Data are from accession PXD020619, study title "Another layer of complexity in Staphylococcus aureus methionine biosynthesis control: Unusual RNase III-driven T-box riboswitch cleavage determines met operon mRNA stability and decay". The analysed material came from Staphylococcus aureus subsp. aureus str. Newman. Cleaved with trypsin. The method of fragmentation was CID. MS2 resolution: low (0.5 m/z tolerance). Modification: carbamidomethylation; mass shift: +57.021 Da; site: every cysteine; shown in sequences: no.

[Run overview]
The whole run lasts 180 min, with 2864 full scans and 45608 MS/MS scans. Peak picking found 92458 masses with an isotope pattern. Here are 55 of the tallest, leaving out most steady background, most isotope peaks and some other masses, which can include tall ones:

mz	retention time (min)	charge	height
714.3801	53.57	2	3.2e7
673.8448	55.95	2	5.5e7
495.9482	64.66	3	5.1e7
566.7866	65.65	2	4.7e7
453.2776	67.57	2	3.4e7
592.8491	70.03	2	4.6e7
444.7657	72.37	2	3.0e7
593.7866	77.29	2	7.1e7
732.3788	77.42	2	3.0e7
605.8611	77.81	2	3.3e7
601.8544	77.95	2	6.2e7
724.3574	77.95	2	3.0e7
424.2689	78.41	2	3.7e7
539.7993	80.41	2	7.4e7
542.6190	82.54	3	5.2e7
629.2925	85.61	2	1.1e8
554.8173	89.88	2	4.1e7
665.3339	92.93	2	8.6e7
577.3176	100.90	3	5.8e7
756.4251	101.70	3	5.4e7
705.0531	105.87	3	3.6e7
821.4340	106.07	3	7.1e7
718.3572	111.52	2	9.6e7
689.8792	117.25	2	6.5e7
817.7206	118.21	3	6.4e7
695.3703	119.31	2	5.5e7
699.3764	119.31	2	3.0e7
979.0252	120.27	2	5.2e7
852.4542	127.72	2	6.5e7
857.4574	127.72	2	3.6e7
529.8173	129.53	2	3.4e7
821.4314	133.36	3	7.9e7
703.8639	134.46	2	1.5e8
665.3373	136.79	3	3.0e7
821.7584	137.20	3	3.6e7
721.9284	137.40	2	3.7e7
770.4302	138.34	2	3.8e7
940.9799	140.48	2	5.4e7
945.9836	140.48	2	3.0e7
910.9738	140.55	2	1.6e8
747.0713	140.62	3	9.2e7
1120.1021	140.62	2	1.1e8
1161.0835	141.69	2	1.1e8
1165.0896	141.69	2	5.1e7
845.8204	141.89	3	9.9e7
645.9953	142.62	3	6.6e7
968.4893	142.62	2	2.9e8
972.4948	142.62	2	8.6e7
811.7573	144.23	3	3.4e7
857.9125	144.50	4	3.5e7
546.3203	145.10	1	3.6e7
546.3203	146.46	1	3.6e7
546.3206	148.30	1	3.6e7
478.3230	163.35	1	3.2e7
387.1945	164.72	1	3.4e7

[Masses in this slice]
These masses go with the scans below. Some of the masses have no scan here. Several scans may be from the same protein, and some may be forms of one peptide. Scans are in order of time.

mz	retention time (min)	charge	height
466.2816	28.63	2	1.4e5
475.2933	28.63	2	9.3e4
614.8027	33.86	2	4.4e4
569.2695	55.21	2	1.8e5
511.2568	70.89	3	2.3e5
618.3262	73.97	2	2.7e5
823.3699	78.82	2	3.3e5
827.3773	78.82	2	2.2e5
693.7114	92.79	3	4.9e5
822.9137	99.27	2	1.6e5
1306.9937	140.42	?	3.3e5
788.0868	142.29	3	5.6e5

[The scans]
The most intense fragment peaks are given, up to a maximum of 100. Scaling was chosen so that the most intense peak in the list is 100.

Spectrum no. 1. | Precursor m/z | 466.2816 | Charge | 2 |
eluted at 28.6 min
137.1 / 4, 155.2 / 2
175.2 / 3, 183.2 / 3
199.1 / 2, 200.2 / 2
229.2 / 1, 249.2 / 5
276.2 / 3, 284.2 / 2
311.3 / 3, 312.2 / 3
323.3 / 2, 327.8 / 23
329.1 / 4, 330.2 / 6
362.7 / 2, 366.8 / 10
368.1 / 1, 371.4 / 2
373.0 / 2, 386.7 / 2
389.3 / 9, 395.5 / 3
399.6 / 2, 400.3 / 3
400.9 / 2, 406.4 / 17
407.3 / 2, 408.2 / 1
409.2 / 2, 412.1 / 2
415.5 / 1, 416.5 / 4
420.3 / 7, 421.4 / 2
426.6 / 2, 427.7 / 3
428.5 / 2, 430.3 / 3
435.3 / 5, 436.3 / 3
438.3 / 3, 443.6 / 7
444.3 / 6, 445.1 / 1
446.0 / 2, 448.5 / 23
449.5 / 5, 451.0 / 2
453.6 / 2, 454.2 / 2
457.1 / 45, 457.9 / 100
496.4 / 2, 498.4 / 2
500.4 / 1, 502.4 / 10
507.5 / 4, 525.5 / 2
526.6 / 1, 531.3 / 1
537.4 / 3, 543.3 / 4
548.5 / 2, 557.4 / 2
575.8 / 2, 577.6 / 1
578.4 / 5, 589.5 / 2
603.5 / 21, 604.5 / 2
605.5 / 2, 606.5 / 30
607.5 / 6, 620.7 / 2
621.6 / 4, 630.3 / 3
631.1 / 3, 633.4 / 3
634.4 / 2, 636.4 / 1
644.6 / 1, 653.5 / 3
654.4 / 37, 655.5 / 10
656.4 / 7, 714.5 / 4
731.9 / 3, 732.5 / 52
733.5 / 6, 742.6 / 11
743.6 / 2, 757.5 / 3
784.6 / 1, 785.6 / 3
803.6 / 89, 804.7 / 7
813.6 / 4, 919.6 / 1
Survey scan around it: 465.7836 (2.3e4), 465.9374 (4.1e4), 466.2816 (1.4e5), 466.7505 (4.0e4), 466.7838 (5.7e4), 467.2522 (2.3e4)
Fragment ions: 175.2: y1, 183.2: b2-NH3, 200.2: b2, 276.2: y2, 311.3: b3-H2O, 312.2: b3-NH3, 366.8: y6++, 389.3: y3, 430.3: b4, 457.1: precursor-H2O++, 502.4: y4, 543.3: b5, 603.5: y5, 604.5: y5 M+1, 714.5: y6-H2O, 732.5: y6, 733.5: y6 M+1, 757.5: b7, 785.6: y7-H2O, 803.6: y7, 804.7: y7 M+1
Peptide: KAETLLTR (very strong)

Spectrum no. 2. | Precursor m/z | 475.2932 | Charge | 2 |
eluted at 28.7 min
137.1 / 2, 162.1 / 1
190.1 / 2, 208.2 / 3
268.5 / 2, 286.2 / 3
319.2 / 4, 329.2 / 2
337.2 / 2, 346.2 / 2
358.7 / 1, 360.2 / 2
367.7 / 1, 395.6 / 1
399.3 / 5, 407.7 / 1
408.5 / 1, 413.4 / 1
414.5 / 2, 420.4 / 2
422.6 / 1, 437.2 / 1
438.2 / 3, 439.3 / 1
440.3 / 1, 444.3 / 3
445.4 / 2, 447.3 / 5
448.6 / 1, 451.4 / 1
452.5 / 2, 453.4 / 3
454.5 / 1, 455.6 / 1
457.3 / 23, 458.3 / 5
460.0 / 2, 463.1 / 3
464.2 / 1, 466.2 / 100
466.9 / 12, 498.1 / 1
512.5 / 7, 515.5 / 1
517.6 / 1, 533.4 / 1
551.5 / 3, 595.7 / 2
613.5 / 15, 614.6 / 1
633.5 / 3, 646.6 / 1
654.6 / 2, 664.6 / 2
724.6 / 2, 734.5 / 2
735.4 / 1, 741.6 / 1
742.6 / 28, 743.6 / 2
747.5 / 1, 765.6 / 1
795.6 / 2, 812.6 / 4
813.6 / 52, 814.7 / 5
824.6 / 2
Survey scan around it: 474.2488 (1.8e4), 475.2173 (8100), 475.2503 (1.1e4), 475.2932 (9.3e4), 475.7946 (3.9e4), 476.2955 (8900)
Fragment ions: 208.2: b2, 286.2: y2, 319.2: b3-H2O, 399.3: y3, 420.4: b4-H2O, 438.2: b4, 439.3: b4 M+1, 466.2: precursor-H2O++, 512.5: y4, 551.5: b5, 613.5: y5, 614.6: y5 M+1, 724.6: y6-H2O, 742.6: y6, 743.6: y6 M+1, 813.6: y7, 814.7: y7 M+1
Peptide: K(+8.01)AETLLTR(+10.01) (very strong)

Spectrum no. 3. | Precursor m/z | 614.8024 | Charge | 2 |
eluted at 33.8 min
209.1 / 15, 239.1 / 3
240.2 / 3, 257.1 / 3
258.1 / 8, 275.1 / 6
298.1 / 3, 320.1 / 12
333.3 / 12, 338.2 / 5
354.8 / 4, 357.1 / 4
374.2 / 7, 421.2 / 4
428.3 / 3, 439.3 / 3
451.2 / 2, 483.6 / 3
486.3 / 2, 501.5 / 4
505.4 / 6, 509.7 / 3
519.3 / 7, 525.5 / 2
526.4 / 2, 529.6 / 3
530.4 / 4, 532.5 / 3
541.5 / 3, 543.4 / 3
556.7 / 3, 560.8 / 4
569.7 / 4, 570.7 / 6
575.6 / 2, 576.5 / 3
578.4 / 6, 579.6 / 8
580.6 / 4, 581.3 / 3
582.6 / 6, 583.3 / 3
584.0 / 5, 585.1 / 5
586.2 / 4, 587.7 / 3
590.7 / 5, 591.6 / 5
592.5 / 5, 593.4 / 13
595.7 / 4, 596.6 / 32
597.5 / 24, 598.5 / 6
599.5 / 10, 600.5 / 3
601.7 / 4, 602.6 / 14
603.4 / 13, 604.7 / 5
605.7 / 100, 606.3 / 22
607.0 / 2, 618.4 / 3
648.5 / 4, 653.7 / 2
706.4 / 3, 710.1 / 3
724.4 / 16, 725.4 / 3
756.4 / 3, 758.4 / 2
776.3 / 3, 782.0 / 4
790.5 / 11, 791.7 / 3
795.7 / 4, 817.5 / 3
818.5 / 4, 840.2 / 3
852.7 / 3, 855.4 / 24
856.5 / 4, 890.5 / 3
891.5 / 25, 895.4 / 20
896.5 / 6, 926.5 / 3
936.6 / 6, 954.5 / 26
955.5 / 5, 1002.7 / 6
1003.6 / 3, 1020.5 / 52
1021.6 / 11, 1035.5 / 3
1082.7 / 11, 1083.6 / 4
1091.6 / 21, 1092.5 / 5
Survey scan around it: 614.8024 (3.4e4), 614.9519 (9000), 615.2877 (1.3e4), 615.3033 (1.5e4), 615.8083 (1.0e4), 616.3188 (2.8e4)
Fragment ions: 209.1: b2, 258.1: y2-NH3, 320.1: b3-H2O, 338.2: b3, 374.2: y3, 421.2: b4-H2O, 439.3: b4, 505.4: y4, 593.4: b6-H2O, 605.7: precursor-H2O++, 618.4: y5, 706.4: b7-H2O, 724.4: b7, 725.4: b7 M+1, 790.5: y7, 791.7: y7 M+1, 855.4: b8, 856.5: b8 M+1, 891.5: y8, 936.6: b9-H2O, 954.5: b9, 955.5: b9 M+1, 1020.5: y9, 1021.6: y9 M+1, 1091.6: y10, 1092.5: y10 M+1
Peptide: HAETGDIMVQK (very strong)

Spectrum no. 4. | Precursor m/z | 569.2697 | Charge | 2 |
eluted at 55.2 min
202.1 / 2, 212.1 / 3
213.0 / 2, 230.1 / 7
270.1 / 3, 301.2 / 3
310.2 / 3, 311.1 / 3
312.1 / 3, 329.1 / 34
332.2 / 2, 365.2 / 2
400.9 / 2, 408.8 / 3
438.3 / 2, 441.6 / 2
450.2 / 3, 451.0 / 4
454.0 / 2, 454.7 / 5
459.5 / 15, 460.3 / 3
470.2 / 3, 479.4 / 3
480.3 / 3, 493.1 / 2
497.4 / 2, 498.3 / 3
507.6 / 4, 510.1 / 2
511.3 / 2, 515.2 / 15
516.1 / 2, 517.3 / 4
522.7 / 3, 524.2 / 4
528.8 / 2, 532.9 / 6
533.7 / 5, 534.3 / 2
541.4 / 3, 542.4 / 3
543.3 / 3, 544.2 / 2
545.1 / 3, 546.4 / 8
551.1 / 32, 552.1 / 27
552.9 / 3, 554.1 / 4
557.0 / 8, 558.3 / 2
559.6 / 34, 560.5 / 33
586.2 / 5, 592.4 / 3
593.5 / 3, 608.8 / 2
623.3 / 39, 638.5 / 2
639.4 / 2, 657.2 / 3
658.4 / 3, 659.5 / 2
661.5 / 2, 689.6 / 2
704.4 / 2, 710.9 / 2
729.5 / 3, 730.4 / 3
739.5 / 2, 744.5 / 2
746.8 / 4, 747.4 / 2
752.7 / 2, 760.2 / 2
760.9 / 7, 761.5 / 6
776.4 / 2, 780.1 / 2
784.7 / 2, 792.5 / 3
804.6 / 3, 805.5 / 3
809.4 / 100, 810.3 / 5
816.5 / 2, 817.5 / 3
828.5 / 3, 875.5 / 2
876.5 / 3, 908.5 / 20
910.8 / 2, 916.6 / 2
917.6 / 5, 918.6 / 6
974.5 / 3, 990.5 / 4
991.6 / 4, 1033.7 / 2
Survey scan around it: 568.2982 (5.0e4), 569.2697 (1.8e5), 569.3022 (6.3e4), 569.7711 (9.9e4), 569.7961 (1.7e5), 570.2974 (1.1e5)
Fragment ions: 212.1: b2-H2O, 230.1: b2, 301.2: a3, 310.2: y2, 312.1: b3-NH3, 329.1: b3, 498.3: b4-NH3, 515.2: b4, 516.1: b4 M+1, 586.2: b5, 623.3: y5, 809.4: y6, 908.5: y7
Peptide: NDVWANQYK (very strong)

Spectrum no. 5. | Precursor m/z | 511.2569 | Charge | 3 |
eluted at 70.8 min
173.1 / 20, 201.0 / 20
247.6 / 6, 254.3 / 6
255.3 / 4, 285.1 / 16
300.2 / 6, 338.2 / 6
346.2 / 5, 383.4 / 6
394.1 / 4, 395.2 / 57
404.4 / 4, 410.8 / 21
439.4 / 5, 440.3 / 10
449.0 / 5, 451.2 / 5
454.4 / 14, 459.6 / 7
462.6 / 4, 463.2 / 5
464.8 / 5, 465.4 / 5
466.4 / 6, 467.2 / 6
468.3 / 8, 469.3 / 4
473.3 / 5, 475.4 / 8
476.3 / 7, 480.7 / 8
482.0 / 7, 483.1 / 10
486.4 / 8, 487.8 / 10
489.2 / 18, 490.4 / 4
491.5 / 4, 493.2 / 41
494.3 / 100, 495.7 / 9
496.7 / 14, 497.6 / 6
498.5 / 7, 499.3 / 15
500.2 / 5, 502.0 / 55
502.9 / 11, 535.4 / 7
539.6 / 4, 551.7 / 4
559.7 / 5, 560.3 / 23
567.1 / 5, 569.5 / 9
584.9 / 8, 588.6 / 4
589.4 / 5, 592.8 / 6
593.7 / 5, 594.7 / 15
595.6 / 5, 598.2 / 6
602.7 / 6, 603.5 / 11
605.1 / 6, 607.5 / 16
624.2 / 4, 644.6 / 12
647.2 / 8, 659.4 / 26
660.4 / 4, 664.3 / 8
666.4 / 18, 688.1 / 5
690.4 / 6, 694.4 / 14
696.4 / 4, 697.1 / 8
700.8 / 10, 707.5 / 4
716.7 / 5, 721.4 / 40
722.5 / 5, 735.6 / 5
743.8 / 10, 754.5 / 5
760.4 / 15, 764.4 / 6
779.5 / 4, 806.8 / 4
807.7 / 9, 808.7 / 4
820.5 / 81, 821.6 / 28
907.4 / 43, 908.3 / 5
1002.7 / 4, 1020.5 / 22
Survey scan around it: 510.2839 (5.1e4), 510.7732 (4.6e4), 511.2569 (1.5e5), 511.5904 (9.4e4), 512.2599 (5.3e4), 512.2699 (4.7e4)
Fragment ions: 173.1: a2, 201.0: b2, 338.2: y2, 395.2: y3, 454.4: b8-H2O++, 494.3: y4, 499.3: y8++, 560.3: b10-H2O++, 569.5: b10++, 584.9: y10++, 607.5: y5, 666.4: y11++, 754.5: y6, 760.4: b7-H2O, 907.4: b8-H2O, 908.3: b8-H2O M+1, 1020.5: b9-H2O
Peptide: EAYGNKDFIVGYR (very strong)

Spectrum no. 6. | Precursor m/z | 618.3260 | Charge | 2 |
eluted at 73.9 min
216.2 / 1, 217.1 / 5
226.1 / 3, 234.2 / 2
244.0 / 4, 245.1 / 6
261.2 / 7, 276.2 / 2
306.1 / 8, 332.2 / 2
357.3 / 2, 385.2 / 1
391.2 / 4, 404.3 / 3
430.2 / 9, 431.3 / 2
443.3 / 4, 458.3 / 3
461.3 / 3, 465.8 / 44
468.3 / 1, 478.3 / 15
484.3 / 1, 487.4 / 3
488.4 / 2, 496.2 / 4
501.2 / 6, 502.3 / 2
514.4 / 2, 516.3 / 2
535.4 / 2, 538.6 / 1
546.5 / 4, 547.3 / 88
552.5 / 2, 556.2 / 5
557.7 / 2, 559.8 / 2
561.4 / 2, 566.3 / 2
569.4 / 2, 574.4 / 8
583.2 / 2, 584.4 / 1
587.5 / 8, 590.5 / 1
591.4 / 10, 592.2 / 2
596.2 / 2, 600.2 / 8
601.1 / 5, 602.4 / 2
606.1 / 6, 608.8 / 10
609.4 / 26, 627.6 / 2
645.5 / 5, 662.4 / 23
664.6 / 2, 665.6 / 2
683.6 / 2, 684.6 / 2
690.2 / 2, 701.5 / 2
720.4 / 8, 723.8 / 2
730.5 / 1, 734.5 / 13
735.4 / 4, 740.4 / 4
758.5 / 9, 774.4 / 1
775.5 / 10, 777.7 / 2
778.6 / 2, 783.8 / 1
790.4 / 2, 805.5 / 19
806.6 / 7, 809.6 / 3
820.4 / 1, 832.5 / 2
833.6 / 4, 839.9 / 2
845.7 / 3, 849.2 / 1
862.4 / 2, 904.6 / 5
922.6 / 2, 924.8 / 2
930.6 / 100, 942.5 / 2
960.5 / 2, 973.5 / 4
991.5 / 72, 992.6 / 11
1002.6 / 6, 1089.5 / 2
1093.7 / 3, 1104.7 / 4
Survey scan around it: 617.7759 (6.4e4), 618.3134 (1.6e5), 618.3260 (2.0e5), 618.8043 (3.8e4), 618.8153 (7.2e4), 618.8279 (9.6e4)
Fragment ions: 217.1: y2-NH3, 306.1: b3, 404.3: y4, 465.8: y9++, 516.3: b5, 535.4: y5, 547.3: y10++, 609.4: precursor-H2O++, 720.4: y7, 833.6: y8, 930.6: y9, 1002.6: b10, 1089.5: b11, 1093.7: y10
Peptide: AAYPINAMGISK (very strong)

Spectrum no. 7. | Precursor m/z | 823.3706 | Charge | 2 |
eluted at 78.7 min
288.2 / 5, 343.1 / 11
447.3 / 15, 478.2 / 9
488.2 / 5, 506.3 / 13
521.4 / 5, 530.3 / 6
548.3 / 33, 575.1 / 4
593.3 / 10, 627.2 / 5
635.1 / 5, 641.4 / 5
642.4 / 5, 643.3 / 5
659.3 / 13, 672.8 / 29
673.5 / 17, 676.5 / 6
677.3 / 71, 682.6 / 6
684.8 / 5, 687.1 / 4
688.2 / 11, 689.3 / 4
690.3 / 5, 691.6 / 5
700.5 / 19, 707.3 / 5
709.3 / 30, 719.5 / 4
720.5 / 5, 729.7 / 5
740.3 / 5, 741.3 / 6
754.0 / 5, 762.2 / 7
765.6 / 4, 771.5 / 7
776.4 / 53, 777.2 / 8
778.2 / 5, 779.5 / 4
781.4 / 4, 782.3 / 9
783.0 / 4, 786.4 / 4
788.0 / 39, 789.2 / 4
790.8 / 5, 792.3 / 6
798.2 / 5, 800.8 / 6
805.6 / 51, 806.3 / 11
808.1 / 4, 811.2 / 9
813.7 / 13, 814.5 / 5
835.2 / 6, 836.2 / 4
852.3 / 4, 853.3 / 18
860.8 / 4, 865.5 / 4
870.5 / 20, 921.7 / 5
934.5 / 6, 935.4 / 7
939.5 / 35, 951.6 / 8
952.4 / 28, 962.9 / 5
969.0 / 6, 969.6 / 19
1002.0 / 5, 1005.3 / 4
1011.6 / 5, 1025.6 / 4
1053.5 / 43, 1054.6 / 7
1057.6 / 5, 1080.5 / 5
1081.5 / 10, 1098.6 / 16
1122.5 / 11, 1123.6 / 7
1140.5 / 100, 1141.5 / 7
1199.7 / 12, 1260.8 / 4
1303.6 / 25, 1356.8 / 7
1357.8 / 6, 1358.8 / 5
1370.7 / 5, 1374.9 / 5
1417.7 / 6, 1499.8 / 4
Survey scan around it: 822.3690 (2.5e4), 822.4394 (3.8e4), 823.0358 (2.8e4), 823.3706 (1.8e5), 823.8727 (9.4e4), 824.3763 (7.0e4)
Fragment ions: 343.1: b3, 447.3: y4, 478.2: a4, 488.2: b4-H2O, 506.3: b4, 530.3: y5-H2O, 548.3: y5, 593.3: b5, 659.3: y6-H2O, 677.3: y6, 690.3: b6-NH3, 700.5: y12-H2O++, 707.3: b6, 709.3: y12++, 776.4: y7, 777.2: y7 M+1, 852.3: b7-H2O, 853.3: b7-NH3, 870.5: b7, 939.5: y8, 951.6: b8-H2O, 952.4: b8-NH3, 969.6: b8, 1053.5: y9, 1054.6: y9 M+1, 1080.5: b9-H2O, 1081.5: b9-NH3, 1098.6: b9, 1140.5: y10, 1141.5: y10 M+1, 1199.7: b10, 1303.6: y11, 1370.7: b12, 1417.7: y12, 1499.8: b13
Peptide: DLNYSNYVETGNEK (very strong)

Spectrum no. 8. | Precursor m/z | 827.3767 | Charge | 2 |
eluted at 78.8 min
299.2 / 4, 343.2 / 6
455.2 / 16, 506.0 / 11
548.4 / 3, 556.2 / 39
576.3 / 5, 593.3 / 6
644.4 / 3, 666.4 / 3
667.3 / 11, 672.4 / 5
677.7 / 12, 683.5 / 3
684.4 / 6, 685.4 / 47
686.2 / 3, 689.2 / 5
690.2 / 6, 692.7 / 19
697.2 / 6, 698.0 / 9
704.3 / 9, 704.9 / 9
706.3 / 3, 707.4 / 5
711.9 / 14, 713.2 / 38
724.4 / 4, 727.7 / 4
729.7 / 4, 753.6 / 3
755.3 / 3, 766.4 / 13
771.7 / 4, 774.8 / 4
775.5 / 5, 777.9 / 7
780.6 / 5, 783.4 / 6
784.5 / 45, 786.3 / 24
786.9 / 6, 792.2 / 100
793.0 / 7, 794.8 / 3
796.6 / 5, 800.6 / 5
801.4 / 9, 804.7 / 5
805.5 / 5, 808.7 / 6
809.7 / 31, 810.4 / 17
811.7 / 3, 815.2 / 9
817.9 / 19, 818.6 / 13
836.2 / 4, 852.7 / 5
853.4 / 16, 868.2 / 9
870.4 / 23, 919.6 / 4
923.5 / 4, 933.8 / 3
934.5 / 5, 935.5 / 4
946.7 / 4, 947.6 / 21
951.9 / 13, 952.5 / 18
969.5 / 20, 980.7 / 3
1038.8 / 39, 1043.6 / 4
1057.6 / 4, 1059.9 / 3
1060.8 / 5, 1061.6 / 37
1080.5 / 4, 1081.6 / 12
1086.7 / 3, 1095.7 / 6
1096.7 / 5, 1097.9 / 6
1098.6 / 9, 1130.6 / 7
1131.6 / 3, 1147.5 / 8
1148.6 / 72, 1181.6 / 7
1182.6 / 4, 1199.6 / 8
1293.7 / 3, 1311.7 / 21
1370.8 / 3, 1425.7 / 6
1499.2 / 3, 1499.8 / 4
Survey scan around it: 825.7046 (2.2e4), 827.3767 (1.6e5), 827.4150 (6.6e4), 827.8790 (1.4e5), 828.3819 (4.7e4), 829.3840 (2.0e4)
Compared with scan 7, the neutral mass is about 8.01 Da heavier. The peaks in common include that scan's b3, b5, b6, b7, b8, b9, b10 and b13. Moved by the same mass: scan 7's y4 to 455.2, y5 to 556.2, y6 to 685.4, y7 to 784.5, y8 to 947.6.
Fragment ions: 343.2: b3, 455.2: y4, 556.2: y5, 576.3: b5-NH3, 593.3: b5, 667.3: y6-H2O, 685.4: y6, 686.2: y6 M+1, 690.2: b6-NH3, 707.4: b6, 713.2: y12++, 766.4: y7-H2O, 784.5: y7, 818.6: precursor-H2O++, 853.4: b7-NH3, 870.4: b7, 947.6: y8, 952.5: b8-NH3, 969.5: b8, 1043.6: y9-H2O, 1061.6: y9, 1080.5: b9-H2O, 1081.6: b9-NH3, 1098.6: b9, 1130.6: y10-H2O, 1148.6: y10, 1181.6: b10-H2O, 1199.6: b10, 1293.7: y11-H2O, 1311.7: y11, 1425.7: y12, 1499.8: b13
Peptide: DLNYSNYVETGNEK(+8.01) (very strong)

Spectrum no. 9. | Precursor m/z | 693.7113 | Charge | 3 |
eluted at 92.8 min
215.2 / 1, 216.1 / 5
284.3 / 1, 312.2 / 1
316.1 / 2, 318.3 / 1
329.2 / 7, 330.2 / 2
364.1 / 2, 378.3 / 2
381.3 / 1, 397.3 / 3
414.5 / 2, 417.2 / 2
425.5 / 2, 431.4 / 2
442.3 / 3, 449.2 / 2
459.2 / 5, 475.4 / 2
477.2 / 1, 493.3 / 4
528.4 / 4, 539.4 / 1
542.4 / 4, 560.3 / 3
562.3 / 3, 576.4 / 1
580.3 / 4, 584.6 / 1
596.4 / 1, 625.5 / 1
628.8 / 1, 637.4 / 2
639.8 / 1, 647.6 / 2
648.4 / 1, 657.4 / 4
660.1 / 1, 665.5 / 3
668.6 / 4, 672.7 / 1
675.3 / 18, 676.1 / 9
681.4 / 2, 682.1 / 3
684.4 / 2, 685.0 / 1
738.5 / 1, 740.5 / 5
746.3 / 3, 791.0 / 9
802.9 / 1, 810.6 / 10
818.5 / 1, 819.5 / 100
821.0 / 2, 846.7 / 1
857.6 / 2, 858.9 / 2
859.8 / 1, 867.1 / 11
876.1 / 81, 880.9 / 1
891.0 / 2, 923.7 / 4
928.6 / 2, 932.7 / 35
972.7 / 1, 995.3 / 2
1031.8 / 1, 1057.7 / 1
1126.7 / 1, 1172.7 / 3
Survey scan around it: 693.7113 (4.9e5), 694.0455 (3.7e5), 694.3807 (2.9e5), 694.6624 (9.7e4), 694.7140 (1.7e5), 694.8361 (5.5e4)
Fragment ions: 216.1: b2, 329.2: b3, 442.3: b4, 528.4: b10++, 560.3: y10-H2O++, 740.5: y13++, 791.0: y14++, 810.6: y15-H2O++, 819.5: y15++, 867.1: y16-H2O++, 876.1: y16++, 932.7: y17++
Peptide: TNIIGTENVLQSAIHQNVK (very strong)

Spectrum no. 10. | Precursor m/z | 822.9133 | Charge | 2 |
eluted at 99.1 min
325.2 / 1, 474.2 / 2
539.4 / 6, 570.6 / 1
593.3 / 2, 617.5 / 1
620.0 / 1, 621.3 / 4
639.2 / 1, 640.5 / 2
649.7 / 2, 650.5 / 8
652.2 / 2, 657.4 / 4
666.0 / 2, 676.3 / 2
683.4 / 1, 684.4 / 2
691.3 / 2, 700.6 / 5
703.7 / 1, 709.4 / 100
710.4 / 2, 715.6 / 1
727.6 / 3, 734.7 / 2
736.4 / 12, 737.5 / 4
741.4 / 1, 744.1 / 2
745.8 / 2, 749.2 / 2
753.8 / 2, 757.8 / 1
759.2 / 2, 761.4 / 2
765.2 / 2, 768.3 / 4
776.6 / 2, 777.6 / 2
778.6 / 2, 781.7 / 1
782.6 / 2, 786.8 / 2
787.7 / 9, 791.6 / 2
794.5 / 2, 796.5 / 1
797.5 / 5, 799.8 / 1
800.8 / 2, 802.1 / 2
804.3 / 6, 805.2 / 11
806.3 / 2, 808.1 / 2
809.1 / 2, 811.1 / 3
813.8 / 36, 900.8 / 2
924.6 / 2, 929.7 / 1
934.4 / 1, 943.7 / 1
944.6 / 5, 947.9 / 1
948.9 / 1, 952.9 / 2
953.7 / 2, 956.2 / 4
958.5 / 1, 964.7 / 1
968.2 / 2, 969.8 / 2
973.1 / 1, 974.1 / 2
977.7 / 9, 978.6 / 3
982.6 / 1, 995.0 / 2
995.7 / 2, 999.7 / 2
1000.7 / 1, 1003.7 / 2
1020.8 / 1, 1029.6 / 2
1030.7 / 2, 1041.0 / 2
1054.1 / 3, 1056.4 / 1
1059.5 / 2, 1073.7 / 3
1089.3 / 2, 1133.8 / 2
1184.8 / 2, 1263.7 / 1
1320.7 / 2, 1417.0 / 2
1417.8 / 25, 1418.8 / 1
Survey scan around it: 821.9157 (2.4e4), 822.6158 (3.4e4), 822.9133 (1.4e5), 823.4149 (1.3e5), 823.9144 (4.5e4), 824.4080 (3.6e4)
Fragment ions: 650.5: y6, 684.4: b6-NH3, 709.4: y12++, 797.5: y7, 813.8: precursor-H2O++, 944.6: y8, 1073.7: y9, 1417.8: y12, 1418.8: y12 M+1
Peptide: QVPSCEFFPVEAVK(+8.01) (very strong)

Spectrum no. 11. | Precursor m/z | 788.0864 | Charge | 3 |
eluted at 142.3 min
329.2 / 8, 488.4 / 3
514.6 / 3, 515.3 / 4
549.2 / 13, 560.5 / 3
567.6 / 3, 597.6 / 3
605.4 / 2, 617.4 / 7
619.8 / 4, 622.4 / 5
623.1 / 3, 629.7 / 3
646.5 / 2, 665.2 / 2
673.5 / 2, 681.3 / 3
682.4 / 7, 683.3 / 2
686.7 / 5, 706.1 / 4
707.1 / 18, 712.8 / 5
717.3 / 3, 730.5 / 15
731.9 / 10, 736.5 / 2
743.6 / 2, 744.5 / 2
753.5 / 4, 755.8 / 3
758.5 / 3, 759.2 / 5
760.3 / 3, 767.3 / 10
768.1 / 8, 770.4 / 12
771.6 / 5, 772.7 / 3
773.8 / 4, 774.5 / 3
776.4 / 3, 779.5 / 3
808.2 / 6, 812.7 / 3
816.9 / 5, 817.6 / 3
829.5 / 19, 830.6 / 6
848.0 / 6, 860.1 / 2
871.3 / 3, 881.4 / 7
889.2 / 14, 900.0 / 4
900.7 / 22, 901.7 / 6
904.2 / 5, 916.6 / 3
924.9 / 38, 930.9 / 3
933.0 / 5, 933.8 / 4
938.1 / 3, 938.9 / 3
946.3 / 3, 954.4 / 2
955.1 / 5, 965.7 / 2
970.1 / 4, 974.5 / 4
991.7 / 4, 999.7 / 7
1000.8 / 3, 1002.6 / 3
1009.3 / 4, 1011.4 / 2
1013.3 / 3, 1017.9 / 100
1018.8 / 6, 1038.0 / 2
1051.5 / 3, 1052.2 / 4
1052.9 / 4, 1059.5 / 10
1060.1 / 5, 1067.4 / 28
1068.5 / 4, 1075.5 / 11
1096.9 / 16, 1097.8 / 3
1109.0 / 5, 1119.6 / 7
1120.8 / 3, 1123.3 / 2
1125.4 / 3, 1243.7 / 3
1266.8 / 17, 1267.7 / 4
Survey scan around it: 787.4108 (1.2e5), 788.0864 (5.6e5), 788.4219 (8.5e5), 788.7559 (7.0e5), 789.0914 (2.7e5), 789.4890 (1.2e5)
Fragment ions: 329.2: b3, 488.4: y4, 515.3: b4, 549.2: y10++, 617.4: y5, 730.5: y6, 731.9: b12++, 767.3: b13++, 829.5: y7, 830.6: y7 M+1, 889.2: y15++, 900.7: y8, 901.7: y8 M+1, 924.9: y16++, 999.7: y9, 1000.8: y9 M+1, 1017.9: y17++, 1067.4: y18++, 1096.9: y10, 1097.8: y10 M+1, 1119.6: b9, 1266.8: b10, 1267.7: b10 M+1
Peptide: NDVWANQYKFPVAVIEEVLK (very strong)

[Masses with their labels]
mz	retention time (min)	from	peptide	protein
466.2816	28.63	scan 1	KAETLLTR	capE
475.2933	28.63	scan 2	K(+8.01)AETLLTR(+10.01)	capE
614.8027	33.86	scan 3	HAETGDIMVQK	capE
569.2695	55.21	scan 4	NDVWANQYK	NADH-dependent flavin oxidoreductase (A0A0H3KBS1)
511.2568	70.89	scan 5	EAYGNKDFIVGYR	NADH-dependent flavin oxidoreductase (A0A0H3KBS1)
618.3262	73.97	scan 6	AAYPINAMGISK	capE
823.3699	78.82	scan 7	DLNYSNYVETGNEK	capE
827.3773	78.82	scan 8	DLNYSNYVETGNEK(+8.01)	capE
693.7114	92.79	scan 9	TNIIGTENVLQSAIHQNVK	capE
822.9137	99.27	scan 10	QVPSCEFFPVEAVK(+8.01)	capE
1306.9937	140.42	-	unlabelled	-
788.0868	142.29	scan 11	NDVWANQYKFPVAVIEEVLK	NADH-dependent flavin oxidoreductase (A0A0H3KBS1)

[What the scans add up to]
- Scans 1, 2, 3, 6, 7, 8, 9 and 10: 6 peptides of UDP-glucose 4-epimerase (capE, A0A0H3K6B9). These scans cover residues 85-117, 127-138, 215-225, 259-266 and 287-300 of its 342 residues.
- Scans 4, 5 and 11: 3 peptides of NADH-dependent flavin oxidoreductase (NWMN_0826, A0A0H3KBS1). These scans cover residues 193-212 and 215-227 of its 375 residues.